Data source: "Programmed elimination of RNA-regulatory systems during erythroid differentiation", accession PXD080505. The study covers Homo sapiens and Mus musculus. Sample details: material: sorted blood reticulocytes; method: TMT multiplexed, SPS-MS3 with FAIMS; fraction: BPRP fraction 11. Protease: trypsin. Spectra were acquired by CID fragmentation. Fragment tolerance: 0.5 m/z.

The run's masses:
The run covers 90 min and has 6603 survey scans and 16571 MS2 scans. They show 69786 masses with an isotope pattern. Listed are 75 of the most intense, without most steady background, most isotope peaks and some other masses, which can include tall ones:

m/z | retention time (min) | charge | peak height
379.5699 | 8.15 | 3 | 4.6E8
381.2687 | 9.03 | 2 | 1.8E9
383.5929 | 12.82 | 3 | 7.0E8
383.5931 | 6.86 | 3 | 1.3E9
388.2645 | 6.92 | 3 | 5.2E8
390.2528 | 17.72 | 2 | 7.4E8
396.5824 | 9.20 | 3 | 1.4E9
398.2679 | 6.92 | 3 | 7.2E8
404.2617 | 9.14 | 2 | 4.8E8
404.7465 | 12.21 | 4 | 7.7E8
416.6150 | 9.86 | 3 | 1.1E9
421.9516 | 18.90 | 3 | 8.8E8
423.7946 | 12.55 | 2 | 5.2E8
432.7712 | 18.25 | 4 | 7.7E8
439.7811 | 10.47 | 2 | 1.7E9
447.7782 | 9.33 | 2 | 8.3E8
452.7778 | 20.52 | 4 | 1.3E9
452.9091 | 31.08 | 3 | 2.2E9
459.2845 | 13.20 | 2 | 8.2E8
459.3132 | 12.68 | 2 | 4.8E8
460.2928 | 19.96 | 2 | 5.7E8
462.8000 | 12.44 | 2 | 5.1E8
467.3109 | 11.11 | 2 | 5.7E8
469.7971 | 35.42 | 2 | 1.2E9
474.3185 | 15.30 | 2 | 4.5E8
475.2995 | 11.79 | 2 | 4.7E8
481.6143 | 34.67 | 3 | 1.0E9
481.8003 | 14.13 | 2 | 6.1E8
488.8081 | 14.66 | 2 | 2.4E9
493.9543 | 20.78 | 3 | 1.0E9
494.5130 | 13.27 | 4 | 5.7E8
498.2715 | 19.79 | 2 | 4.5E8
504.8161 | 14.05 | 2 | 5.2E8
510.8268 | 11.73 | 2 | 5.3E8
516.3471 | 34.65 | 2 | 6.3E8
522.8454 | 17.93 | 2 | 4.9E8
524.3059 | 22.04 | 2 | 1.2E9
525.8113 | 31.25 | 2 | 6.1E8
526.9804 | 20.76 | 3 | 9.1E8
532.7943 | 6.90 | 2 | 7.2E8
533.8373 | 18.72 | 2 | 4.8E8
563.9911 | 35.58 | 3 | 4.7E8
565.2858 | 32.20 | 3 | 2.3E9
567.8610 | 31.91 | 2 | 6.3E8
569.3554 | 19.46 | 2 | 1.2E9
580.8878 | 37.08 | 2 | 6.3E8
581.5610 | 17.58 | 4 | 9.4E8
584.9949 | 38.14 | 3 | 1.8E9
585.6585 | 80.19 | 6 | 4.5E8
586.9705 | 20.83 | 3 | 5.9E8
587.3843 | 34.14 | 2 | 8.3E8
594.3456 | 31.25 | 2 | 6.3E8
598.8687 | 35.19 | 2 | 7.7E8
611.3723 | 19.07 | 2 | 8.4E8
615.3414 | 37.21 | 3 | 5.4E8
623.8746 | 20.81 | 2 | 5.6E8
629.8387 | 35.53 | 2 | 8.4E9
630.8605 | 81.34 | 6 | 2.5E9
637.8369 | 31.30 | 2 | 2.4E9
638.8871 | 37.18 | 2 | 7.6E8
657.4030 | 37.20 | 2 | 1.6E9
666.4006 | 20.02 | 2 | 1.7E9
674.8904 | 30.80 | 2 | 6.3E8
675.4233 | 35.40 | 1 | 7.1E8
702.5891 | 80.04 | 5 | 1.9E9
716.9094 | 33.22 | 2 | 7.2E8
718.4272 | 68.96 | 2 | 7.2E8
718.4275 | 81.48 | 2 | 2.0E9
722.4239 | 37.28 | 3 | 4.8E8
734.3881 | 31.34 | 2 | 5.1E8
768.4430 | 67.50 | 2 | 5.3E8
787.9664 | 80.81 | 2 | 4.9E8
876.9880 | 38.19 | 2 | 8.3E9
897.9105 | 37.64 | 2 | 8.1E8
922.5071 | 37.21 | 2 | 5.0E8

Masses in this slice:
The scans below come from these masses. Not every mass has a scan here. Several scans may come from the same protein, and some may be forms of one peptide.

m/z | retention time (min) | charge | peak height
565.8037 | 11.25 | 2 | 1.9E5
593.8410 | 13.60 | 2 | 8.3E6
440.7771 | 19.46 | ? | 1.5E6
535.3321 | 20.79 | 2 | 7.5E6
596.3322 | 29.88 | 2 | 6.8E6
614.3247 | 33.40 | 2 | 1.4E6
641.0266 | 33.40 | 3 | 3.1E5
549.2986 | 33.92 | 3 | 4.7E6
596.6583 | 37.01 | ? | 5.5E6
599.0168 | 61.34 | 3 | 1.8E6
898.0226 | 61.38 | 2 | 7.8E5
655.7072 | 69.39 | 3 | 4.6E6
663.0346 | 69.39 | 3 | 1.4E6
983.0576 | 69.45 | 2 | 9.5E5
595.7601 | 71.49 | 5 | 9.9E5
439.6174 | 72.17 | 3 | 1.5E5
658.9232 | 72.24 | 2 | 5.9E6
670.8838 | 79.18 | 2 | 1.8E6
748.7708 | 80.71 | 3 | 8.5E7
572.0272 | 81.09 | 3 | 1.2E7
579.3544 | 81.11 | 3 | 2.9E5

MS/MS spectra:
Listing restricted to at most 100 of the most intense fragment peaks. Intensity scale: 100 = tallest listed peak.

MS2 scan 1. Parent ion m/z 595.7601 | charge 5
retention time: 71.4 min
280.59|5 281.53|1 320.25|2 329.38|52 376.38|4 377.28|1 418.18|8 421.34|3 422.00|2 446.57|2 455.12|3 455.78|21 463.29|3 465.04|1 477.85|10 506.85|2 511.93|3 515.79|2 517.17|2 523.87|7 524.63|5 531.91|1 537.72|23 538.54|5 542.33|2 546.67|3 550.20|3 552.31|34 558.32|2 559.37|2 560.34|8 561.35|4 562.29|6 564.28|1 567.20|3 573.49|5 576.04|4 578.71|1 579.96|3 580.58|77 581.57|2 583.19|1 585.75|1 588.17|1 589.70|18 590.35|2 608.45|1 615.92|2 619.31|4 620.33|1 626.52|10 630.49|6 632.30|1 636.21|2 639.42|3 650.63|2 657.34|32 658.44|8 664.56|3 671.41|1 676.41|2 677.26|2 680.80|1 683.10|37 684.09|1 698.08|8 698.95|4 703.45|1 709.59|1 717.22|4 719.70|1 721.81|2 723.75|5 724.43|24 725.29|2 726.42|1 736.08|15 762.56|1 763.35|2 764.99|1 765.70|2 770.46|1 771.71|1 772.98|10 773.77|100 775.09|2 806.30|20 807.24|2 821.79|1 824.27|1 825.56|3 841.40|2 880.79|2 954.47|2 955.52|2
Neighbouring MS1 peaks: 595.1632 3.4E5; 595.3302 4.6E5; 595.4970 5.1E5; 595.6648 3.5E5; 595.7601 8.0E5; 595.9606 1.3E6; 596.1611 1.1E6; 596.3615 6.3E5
Fragment matches: 376.38 = y1 +K(tmt), 463.29 = y2 +S, 560.34 = y3 +P, 657.34 = y4 +P, 664.56 = y10(2+), 806.30 = y13(2+) +PAD, 537.72 = y13(3+), 626.52 = b7(2+), 698.08 = b15(3+), 736.08 = b16(3+) +L, 773.77 = b17(3+) +I, 639.42 = y4-H2O, 329.38 = b1 or y4(2+), 683.10 = b8(2+) or y17(3+), 377.28 = y1 isotope
Ranked matches:
  (tmt)-VK(tmt)LEGHELPADLPPHLIPPSK(tmt), 0.99

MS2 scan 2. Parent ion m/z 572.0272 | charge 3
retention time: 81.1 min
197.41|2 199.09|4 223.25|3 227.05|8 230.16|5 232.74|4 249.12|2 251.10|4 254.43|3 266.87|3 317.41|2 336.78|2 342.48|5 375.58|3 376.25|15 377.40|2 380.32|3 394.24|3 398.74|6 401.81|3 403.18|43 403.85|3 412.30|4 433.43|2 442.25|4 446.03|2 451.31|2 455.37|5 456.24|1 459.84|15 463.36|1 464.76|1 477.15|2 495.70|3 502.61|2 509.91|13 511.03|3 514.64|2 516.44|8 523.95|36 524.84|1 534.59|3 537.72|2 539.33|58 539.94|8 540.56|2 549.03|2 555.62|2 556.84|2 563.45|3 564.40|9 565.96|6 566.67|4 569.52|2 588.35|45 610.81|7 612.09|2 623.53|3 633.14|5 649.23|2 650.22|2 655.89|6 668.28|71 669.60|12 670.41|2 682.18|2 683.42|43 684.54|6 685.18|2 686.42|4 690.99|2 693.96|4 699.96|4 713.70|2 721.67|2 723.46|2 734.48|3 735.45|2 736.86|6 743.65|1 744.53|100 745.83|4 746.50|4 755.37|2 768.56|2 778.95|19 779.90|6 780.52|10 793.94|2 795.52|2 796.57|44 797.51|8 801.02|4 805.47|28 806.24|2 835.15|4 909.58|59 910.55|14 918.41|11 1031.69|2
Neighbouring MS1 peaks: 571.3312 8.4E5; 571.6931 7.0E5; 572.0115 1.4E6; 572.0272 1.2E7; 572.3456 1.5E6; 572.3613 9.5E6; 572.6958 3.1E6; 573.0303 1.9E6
Fragment matches: 376.25 = y1 +K(tmt), 539.33 = y2 +Y, 668.28 = y3 +E, 805.47 = y4 +H, 403.18 = y4(2+), 918.41 = y5 +L, 459.84 = y5(2+), 516.44 = y6(2+) +I, 686.42 = y9(2+) +VQL, 442.25 = b2 +(tmt)-LV, 683.42 = b4 +QL, 796.57 = b5 +I, 398.74 = b5(2+), 909.58 = b6 +L, 523.95 = b7(2+) +H, 588.35 = b8(2+) +E, 669.60 = b9(2+) +Y, 377.40 = y1 isotope, 684.54 = b4 isotope, 797.51 = b5 isotope, 910.55 = b6 isotope
Ranked matches:
  (tmt)-LVQLILHEYK(tmt), 0.99

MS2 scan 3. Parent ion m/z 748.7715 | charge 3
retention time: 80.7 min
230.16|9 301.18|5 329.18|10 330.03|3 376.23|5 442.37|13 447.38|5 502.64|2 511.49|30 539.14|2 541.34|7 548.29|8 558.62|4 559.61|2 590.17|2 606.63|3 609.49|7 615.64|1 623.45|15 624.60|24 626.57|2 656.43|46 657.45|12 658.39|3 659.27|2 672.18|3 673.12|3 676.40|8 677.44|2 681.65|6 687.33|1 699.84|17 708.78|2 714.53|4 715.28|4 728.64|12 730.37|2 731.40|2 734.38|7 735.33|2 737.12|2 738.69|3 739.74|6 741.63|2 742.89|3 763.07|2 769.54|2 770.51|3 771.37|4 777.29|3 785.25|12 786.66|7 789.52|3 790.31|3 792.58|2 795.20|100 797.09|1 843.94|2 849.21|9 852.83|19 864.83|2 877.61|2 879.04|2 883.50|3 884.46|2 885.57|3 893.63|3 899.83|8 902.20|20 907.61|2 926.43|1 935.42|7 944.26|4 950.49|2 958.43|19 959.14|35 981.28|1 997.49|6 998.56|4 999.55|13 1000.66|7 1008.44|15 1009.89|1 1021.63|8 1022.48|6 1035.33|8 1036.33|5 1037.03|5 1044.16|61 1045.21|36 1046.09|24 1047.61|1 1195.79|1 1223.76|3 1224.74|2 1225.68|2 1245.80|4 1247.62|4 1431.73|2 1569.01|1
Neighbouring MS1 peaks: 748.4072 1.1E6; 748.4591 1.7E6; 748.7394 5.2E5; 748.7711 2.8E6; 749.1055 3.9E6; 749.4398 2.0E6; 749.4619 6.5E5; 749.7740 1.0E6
Fragment matches: 376.23 = y1 +K(tmt), 447.38 = y2 +A, 548.29 = y3 +T, 676.40 = y4 +Q, 789.52 = y5 +I, 999.55 = y7 +PL, 1247.62 = y9 +PE(na), 624.60 = y9(2+), 795.20 = y12(2+) +INN, 852.83 = y13(2+) +D, 902.20 = y14(2+) +V, 958.43 = y15(2+) +L, 329.18 = b1 +(tmt)-V, 442.37 = b2 +L, 541.34 = b3 +V, 656.43 = b4 +D, 883.50 = b6 +IN, 997.49 = b7 +N, 1245.80 = b9 +PE(na), 623.45 = b9(2+), 728.64 = b11(2+) +PL, 785.25 = b12(2+) +I, 849.21 = b13(2+) +Q, 899.83 = b14(2+) +T, 771.37 = y5-H2O, 885.57 = y6-NH3, 301.18 = a1, 742.89 = p-H2O(3+), 657.45 = b4 isotope, 677.44 = y4 isotope, 998.56 = b7 isotope, 1000.66 = y7 isotope
Ranked matches:
  (tmt)-VLVDINNPEPLIQTAK(tmt) plus a sodium ion in place of a proton (+21.982 Da), site not determined, 0.90

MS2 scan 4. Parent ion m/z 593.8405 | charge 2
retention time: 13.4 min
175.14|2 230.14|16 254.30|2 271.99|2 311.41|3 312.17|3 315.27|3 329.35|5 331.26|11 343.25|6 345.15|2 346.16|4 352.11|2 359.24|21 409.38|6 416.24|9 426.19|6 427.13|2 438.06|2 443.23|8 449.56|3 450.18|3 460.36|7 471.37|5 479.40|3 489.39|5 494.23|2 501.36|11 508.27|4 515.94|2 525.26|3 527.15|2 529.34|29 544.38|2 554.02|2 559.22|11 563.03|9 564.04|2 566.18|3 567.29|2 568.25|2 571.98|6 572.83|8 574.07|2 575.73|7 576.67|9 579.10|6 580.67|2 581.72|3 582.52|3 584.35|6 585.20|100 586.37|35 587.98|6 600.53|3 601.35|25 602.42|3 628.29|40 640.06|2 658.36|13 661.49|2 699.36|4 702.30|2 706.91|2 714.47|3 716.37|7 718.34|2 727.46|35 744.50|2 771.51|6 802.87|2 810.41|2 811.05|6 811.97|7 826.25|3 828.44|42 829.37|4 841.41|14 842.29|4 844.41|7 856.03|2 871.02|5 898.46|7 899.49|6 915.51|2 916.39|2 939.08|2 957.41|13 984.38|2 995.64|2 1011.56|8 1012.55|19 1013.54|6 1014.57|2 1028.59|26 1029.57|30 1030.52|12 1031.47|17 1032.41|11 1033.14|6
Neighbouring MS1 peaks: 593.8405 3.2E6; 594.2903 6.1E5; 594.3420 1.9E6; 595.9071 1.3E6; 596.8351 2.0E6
Fragment matches: 175.14 = y1 +R, 346.16 = y3 +GN, 559.22 = y5 +VN, 658.36 = y6 +V, 771.51 = y7 +I, 828.44 = y8 +G, 359.24 = b1 +(tmt)-E, 416.24 = b2 +G, 529.34 = b3 +I, 628.29 = b4 +V, 727.46 = b5 +V, 841.41 = b6 +N, 898.46 = b7 +G, 1012.55 = b8 +N, 443.23 = y4-NH3, 331.26 = a1, 501.36 = a3, 585.20 = p-H2O(2+), 829.37 = y8 isotope, 842.29 = b6 isotope, 1013.54 = b8 isotope
Ranked matches:
  (tmt)-EGIVVNGNR, 0.99

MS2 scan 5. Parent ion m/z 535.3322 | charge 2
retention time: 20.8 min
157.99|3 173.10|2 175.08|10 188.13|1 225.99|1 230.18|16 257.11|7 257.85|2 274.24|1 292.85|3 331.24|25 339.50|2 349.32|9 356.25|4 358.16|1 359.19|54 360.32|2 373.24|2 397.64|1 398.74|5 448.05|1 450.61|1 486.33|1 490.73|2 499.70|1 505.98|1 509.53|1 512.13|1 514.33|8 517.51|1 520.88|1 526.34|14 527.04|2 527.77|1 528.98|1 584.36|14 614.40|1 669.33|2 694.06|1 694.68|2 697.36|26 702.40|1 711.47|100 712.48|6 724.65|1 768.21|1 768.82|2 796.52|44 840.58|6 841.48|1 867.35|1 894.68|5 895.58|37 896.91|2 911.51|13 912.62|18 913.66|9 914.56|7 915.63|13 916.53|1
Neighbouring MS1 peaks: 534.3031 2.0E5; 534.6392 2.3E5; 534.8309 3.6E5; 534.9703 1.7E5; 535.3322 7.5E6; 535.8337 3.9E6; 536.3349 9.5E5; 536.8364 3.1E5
Fragment matches: 175.08 = y1 +R, 711.47 = y6, 359.19 = b1 +(tmt)-E, 584.36 = b3 +PQ, 697.36 = b4 +L, 796.52 = b5 +V, 895.58 = b6 +V, 257.11 = y2-NH3, 331.24 = a1, 526.34 = p-H2O(2+), 360.32 = b1 isotope, 712.48 = y6 isotope
Ranked matches:
  (tmt)-EPQLVVR, 0.99

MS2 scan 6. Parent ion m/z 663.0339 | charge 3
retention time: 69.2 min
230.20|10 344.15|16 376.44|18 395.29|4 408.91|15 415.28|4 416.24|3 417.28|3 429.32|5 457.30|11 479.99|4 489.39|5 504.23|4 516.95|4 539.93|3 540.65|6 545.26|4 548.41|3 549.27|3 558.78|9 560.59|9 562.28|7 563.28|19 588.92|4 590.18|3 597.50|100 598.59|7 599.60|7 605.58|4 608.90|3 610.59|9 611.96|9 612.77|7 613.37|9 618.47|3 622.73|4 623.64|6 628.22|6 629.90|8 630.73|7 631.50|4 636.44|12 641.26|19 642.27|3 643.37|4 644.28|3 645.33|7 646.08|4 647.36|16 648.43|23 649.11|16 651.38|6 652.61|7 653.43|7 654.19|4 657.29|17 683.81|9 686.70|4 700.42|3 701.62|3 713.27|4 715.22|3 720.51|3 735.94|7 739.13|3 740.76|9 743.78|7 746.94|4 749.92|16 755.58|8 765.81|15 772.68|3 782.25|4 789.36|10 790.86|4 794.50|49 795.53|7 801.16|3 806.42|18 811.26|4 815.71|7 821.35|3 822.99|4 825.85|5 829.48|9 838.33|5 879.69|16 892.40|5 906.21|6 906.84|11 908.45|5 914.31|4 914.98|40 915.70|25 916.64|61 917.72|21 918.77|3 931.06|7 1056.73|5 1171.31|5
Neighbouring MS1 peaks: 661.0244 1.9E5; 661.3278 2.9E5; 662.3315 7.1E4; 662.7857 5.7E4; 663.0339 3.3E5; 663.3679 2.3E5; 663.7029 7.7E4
Fragment matches: 489.39 = y2 +IK(tmt), 647.36 = y4 +SA, 794.50 = y5 +F, 643.37 = y10(2+), 765.81 = y13(2+) +TGS, 344.15 = b1 +(tmt)-N, 457.30 = b2 +I, 789.36 = b6, 597.50 = b10(2+), 749.92 = b13(2+) +FSA, 806.42 = b14(2+) +I, 740.76 = b13-H2O(2+), 429.32 = a2, 657.29 = p-H2O(3+), 795.53 = y5 isotope
Ranked matches:
  (tmt)-NITGSSPVADFSAIK(tmt) and a sodium ion in place of a proton (+21.982 Da), position not fixed by the fragments, 0.90

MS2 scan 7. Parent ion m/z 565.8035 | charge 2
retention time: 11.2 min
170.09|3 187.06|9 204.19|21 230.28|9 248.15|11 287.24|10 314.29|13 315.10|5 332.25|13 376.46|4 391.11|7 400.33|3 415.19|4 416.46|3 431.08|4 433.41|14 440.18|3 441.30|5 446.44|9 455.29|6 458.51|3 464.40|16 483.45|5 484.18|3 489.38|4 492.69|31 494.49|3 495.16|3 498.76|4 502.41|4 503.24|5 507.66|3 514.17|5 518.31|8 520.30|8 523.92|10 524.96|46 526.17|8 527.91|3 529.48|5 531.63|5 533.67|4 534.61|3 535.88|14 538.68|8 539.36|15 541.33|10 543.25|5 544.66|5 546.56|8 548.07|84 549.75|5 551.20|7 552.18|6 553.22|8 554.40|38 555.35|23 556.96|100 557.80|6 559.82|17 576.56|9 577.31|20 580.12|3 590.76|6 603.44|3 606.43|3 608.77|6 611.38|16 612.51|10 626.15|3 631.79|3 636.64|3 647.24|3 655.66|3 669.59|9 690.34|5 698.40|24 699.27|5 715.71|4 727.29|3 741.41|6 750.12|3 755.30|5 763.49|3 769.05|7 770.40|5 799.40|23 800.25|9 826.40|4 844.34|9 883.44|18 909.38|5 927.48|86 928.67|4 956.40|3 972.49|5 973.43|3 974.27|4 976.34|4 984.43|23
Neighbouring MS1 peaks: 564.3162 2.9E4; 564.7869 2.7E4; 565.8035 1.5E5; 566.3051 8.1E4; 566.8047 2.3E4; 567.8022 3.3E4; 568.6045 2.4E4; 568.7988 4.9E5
Fragment matches: 204.19 = y2 +GQ, 332.25 = y3 +Q, 520.30 = y5 +ST, 577.31 = y6 +G, 690.34 = y7 +L, 844.34 = y9 +PG, 287.24 = b1 +(tmt)-G, 441.30 = b3 +PG, 554.40 = b4 +L, 611.38 = b5 +G, 698.40 = b6 +S, 799.40 = b7 +T, 927.48 = b8 +Q, 984.43 = b9 +G, 187.06 = y2-NH3, 415.19 = y4-H2O, 503.24 = y5-NH3, 826.40 = y9-H2O, 556.96 = p-H2O(2+), 699.27 = b6 isotope, 800.25 = b7 isotope, 928.67 = b8 isotope
Ranked matches:
  (tmt)-GPGLGSTQGQ, 0.99

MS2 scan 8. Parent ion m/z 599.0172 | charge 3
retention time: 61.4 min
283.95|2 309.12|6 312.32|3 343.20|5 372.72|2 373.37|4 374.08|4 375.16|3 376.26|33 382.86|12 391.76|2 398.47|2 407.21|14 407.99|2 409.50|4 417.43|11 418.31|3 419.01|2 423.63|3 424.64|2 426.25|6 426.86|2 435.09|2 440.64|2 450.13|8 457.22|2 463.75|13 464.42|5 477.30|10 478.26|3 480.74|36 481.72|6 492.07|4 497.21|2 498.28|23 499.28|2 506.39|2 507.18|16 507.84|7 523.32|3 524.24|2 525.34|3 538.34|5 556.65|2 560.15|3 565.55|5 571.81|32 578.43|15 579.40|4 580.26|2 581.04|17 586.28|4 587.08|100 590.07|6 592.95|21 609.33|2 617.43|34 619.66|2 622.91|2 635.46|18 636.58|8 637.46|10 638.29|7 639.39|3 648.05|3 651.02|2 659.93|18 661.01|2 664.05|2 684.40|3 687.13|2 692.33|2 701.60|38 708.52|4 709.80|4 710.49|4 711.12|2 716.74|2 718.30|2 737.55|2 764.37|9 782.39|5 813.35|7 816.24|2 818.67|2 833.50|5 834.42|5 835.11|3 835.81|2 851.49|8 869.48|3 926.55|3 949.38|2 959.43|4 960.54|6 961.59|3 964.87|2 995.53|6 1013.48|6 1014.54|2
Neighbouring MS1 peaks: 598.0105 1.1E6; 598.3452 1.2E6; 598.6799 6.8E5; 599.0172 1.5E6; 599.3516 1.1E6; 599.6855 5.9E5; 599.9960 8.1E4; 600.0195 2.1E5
Fragment matches: 376.26 = y1 +K(tmt), 477.30 = y2 +T, 578.43 = y3 +T, 635.46 = y4 +G, 782.39 = y5 +F, 869.48 = y6 +S, 457.22 = b3 +(tmt)-AGV, 684.40 = b5 +VQ, 407.21 = b6(2+) +E, 926.55 = b7 +I, 463.75 = b7(2+), 1013.48 = b8 +S, 507.18 = b8(2+), 581.04 = b9(2+) +F, 659.93 = b11(2+) +GT, 617.43 = y4-H2O, 764.37 = y5-H2O, 851.49 = y6-H2O, 498.28 = b8-H2O(2+), 571.81 = b9-H2O(2+), 701.60 = b12-H2O(2+), 478.26 = y2 isotope, 579.40 = y3 isotope, 636.58 = y4 isotope, 1014.54 = b8 isotope
Ranked matches:
  (tmt)-AGVVQEISFGTTK(tmt), 0.99

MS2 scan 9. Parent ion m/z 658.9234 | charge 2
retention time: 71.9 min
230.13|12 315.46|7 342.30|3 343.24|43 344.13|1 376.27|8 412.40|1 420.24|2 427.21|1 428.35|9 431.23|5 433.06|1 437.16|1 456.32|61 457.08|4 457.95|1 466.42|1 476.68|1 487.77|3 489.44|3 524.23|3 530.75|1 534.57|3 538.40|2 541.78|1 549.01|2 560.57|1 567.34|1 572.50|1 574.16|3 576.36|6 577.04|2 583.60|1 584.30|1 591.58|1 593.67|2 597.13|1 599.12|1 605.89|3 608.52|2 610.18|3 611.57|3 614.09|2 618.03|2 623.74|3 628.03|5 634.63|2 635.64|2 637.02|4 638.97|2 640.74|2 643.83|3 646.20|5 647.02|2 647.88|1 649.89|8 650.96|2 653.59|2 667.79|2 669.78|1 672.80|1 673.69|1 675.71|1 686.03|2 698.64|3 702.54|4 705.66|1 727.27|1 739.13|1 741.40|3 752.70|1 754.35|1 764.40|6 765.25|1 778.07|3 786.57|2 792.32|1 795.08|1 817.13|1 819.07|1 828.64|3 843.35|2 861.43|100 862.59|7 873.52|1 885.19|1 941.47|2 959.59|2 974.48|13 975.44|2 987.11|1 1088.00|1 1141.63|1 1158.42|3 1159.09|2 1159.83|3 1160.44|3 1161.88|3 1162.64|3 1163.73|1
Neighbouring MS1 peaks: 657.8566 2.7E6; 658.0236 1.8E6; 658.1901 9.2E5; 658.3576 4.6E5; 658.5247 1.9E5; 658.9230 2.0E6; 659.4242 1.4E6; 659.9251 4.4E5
Fragment matches: 376.27 = y1 +K(tmt), 489.44 = y2 +I, 576.36 = y3 +S, 764.40 = y5 +GM, 861.43 = y6 +P, 431.23 = y6(2+), 974.48 = y7 +I, 487.77 = y7(2+), 343.24 = b1 +(tmt)-L, 456.32 = b2 +I, 741.40 = b5 +PGM, 941.47 = b7 +SI, 428.35 = a2, 649.89 = p-H2O(2+), 765.25 = y5 isotope, 862.59 = y6 isotope, 975.44 = y7 isotope
Ranked matches:
  (tmt)-LIPGMSIK(tmt), 0.98

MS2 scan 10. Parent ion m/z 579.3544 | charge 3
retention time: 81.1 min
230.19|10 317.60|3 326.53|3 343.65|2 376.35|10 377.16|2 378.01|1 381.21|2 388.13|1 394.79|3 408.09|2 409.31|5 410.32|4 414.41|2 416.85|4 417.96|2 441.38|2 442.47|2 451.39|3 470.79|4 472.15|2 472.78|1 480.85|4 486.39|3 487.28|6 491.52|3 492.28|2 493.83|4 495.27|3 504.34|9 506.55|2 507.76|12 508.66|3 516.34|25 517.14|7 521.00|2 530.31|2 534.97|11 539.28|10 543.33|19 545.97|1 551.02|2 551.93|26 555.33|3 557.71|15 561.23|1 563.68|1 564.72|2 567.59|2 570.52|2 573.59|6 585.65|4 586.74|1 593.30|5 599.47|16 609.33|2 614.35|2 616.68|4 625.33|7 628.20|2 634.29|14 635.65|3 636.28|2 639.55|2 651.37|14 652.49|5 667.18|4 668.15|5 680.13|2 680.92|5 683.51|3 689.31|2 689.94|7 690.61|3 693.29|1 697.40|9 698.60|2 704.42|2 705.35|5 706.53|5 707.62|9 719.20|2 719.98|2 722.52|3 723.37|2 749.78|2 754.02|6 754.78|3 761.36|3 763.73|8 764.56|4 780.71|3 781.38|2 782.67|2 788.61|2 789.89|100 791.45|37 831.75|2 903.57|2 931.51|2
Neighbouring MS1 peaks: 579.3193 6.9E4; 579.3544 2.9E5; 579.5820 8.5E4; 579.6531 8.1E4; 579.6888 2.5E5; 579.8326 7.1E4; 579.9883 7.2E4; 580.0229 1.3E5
Fragment matches: no ion series assigned
Ranked matches: no confident match

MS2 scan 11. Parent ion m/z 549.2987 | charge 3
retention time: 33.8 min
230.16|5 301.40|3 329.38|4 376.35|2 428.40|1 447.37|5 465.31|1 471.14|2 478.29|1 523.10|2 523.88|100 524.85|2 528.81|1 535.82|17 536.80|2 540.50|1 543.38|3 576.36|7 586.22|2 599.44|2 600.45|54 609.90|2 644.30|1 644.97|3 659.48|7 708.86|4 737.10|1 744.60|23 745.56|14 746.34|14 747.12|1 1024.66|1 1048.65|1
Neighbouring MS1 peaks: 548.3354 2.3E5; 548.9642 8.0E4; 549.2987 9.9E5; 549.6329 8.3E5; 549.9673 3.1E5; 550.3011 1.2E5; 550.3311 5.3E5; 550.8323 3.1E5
Fragment matches: 376.35 = y1 +K(tmt), 447.37 = y2 +A, 523.88 = y7(2+), 659.48 = y10(2+) +VGD, 329.38 = b1 +(tmt)-V, 1048.65 = b8, 301.40 = a1, 600.45 = b4 or b9(2+), 543.38 = p-H2O(3+)
Ranked matches:
  (tmt)-VVGDVAYDEAK(tmt) with a sodium ion in place of a proton (+21.982 Da) (unlocalised), 0.90

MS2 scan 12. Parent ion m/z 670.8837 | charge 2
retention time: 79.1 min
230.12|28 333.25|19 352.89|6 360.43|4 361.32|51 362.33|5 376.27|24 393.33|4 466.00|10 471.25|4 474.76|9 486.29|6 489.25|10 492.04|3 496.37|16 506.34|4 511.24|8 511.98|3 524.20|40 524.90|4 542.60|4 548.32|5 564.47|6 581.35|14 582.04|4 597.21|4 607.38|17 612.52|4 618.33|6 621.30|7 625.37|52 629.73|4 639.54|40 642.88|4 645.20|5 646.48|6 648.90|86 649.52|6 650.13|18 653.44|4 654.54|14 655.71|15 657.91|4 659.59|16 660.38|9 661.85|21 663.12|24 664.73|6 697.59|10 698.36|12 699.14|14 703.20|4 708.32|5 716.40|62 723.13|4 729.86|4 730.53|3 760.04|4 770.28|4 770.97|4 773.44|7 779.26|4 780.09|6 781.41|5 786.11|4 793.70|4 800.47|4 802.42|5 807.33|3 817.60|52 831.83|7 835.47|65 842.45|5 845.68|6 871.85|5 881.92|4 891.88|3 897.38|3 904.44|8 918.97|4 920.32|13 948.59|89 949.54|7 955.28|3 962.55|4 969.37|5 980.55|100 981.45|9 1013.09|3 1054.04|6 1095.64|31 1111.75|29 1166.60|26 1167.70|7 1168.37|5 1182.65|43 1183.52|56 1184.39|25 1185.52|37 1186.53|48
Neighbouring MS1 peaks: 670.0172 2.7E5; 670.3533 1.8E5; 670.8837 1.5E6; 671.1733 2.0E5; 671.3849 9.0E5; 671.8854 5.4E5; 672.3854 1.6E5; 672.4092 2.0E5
Fragment matches: 393.33 = y3 +FAR, 716.40 = y6 +PLL, 817.60 = y7 +T, 980.55 = y8 +Y, 361.32 = b1 +(tmt)-M, 524.20 = b2 +Y, 625.37 = b3 +T, 835.47 = b5 +PL, 948.59 = b6 +L, 1095.64 = b7 +F, 1166.60 = b8 +A, 376.27 = y3-NH3, 489.25 = y4-NH3, 800.47 = y7-NH3, 962.55 = y8-H2O, 607.38 = b3-H2O, 333.25 = a1, 496.37 = a2, 661.85 = p-H2O(2+), 362.33 = b1 isotope, 949.54 = b6 isotope, 981.45 = y8 isotope, 1167.70 = b8 isotope
Ranked matches:
  (tmt)-MYTPLLFAR, 0.99

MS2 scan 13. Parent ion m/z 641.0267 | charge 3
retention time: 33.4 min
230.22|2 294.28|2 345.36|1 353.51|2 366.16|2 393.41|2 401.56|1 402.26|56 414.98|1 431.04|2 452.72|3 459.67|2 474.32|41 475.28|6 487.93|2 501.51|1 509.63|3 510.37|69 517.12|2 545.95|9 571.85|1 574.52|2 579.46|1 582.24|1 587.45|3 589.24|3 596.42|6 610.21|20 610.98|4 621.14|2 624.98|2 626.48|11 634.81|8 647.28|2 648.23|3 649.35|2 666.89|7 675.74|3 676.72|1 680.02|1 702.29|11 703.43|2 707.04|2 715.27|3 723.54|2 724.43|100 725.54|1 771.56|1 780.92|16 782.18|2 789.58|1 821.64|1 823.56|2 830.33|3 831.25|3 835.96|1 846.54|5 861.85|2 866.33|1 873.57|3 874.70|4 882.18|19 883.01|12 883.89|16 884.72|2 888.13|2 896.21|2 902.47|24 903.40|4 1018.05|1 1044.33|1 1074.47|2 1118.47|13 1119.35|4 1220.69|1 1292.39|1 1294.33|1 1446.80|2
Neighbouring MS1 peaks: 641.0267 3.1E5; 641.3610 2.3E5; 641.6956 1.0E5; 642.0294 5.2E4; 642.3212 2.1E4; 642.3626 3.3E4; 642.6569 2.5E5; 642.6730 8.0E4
Fragment matches: 474.32 = y4, 589.24 = y5 +D, 702.29 = y6 +L, 902.47 = y8 +AE, 1118.47 = y10 +TD, 587.45 = b1 +(tmt)-K(tmt), 402.26 = b3(2+) +TD, 452.72 = b4(2+) +T, 510.37 = b5(2+) +D, 545.95 = b6(2+) +A, 610.21 = b7(2+) +E, 666.89 = b8(2+) +L, 724.43 = b9(2+) +D, 780.92 = b10(2+) +L, 830.33 = b11(2+) +V, 475.28 = y4 isotope, 703.43 = y6 isotope, 903.40 = y8 isotope, 1119.35 = y10 isotope
Ranked matches:
  (tmt)-K(tmt)TDTDAELDLVSR, 0.99

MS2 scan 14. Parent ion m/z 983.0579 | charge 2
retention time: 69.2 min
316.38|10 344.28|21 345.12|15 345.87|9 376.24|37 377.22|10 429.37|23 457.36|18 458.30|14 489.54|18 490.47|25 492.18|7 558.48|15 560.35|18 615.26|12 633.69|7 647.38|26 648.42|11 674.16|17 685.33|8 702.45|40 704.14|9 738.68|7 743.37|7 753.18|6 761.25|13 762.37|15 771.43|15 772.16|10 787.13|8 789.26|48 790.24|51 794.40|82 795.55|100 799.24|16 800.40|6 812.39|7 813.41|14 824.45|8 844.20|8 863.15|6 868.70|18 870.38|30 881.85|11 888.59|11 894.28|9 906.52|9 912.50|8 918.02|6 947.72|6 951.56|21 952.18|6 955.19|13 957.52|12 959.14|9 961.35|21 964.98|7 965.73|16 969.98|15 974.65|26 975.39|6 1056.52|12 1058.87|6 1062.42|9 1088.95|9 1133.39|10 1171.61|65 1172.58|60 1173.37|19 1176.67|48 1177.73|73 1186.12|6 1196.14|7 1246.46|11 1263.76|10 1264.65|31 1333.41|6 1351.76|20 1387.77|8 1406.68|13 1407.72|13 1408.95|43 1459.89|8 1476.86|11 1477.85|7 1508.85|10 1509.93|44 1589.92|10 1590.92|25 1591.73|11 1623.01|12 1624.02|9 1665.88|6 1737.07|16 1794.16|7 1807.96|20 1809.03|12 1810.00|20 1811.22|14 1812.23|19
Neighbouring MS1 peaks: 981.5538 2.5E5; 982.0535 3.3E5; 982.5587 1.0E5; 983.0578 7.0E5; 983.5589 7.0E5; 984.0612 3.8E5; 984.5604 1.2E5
Relative to scan 6, this peptide measures about 21.98 Da lighter. Recurring here: that scan's b1, b2, b6, y4 and y5.
Fragment matches: 376.24 = y1 +K(tmt), 560.35 = y3 +AI, 647.38 = y4 +S, 794.40 = y5 +F, 1176.67 = y9, 1263.76 = y10 +S, 1407.72 = y12 +GS, 1508.85 = y13 +T, 344.28 = b1 +(tmt)-N, 457.36 = b2 +I, 615.26 = b4 +TG, 702.45 = b5 +S, 789.26 = b6 +S, 1056.52 = b9 +PVA, 1171.61 = b10 +D, 1476.86 = b13 +FSA, 1589.92 = b14 +I, 685.33 = b5-NH3, 771.43 = b6-H2O, 1387.77 = b12-H2O, 429.37 = a2, 957.52 = a8, 377.22 = y1 isotope, 648.42 = y4 isotope, 1172.58 = b10 isotope, 1477.85 = b13 isotope
Ranked matches:
  (tmt)-NITGSSPVADFSAIK(tmt), 0.99

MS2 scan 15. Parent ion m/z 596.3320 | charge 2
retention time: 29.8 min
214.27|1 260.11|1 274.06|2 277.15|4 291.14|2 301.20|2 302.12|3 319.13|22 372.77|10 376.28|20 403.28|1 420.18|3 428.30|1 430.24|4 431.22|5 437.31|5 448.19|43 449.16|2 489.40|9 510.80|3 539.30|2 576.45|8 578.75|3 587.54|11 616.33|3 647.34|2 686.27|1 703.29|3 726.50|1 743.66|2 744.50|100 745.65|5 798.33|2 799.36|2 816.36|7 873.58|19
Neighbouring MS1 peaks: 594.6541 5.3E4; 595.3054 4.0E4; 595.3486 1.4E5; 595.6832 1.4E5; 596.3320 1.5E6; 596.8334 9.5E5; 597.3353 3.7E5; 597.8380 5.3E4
Fragment matches: 376.28 = y1 +K(tmt), 489.40 = y2 +L, 576.45 = y3 +S, 744.50 = y5 +PA, 372.77 = y5(2+), 873.58 = y6 +E, 437.31 = y6(2+), 510.80 = y7(2+) +F, 539.30 = y8(2+) +G, 319.13 = b3 +NGF, 448.19 = b4 +E, 616.33 = b6 +PA, 703.29 = b7 +S, 816.36 = b8 +L, 726.50 = y5-H2O, 302.12 = b3-NH3, 430.24 = b4-H2O, 431.22 = b4-NH3, 291.14 = a3, 420.18 = a4, 587.54 = p-H2O(2+), 449.16 = b4 isotope, 745.65 = y5 isotope
Ranked matches:
  NGFEPASLK(tmt), 0.99

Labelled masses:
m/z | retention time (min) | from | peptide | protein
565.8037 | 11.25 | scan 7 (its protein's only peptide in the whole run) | (tmt)-GPGLGSTQGQ | Pura (rests on one peptide)
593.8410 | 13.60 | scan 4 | (tmt)-EGIVVNGNR | Gbp7
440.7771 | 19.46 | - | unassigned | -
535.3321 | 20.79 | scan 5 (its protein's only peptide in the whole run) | (tmt)-EPQLVVR | Alkbh3 (rests on one peptide)
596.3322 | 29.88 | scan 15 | NGFEPASLK(tmt) | Myh9
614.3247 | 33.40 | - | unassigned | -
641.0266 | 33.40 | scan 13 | (tmt)-K(tmt)TDTDAELDLVSR | Mthfd1
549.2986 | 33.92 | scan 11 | (tmt)-VVGDVAYDEAK(tmt) with a sodium ion in place of a proton (+21.982 Da) (unlocalised) | Mthfd1
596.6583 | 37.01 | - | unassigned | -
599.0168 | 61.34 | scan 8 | (tmt)-AGVVQEISFGTTK(tmt) | Cct5
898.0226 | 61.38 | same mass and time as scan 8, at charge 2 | (tmt)-AGVVQEISFGTTK(tmt) | Cct5
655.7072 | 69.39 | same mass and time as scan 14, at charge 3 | (tmt)-NITGSSPVADFSAIK(tmt) | Eps15
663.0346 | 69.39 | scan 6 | (tmt)-NITGSSPVADFSAIK(tmt), carrying a sodium ion in place of a proton (+21.982 Da) at an undetermined site | Eps15
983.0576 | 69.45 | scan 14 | (tmt)-NITGSSPVADFSAIK(tmt) | Eps15
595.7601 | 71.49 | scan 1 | (tmt)-VK(tmt)LEGHELPADLPPHLIPPSK(tmt) | Ehd1
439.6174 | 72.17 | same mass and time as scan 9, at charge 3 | (tmt)-LIPGMSIK(tmt) | Gbp7
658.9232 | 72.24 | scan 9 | (tmt)-LIPGMSIK(tmt) | Gbp7
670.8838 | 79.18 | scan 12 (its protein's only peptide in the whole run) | (tmt)-MYTPLLFAR | Fbxo9 (rests on one peptide)
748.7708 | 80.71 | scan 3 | (tmt)-VLVDINNPEPLIQTAK(tmt) plus a sodium ion in place of a proton (+21.982 Da), site not determined | Cct5
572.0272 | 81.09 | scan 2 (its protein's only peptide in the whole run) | (tmt)-LVQLILHEYK(tmt) | Drg2 (rests on one peptide)
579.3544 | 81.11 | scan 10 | unassigned | -

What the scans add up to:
- Scans 3 and 8: 2 peptides of T-complex protein 1 subunit epsilon (Cct5, P80316). These scans cover residues 155-170 and 356-368 of its 541 residues.
- Scans 4 and 9: 2 peptides of Guanylate-binding protein 7 (Gbp7, Q91Z40). These scans cover residues 206-213 and 283-291 of its 638 residues.
- Scans 11 and 13: 2 peptides of C-1-tetrahydrofolate synthase, cytoplasmic (Mthfd1, Q922D8). These scans cover residues 252-262 and 760-772 of its 935 residues.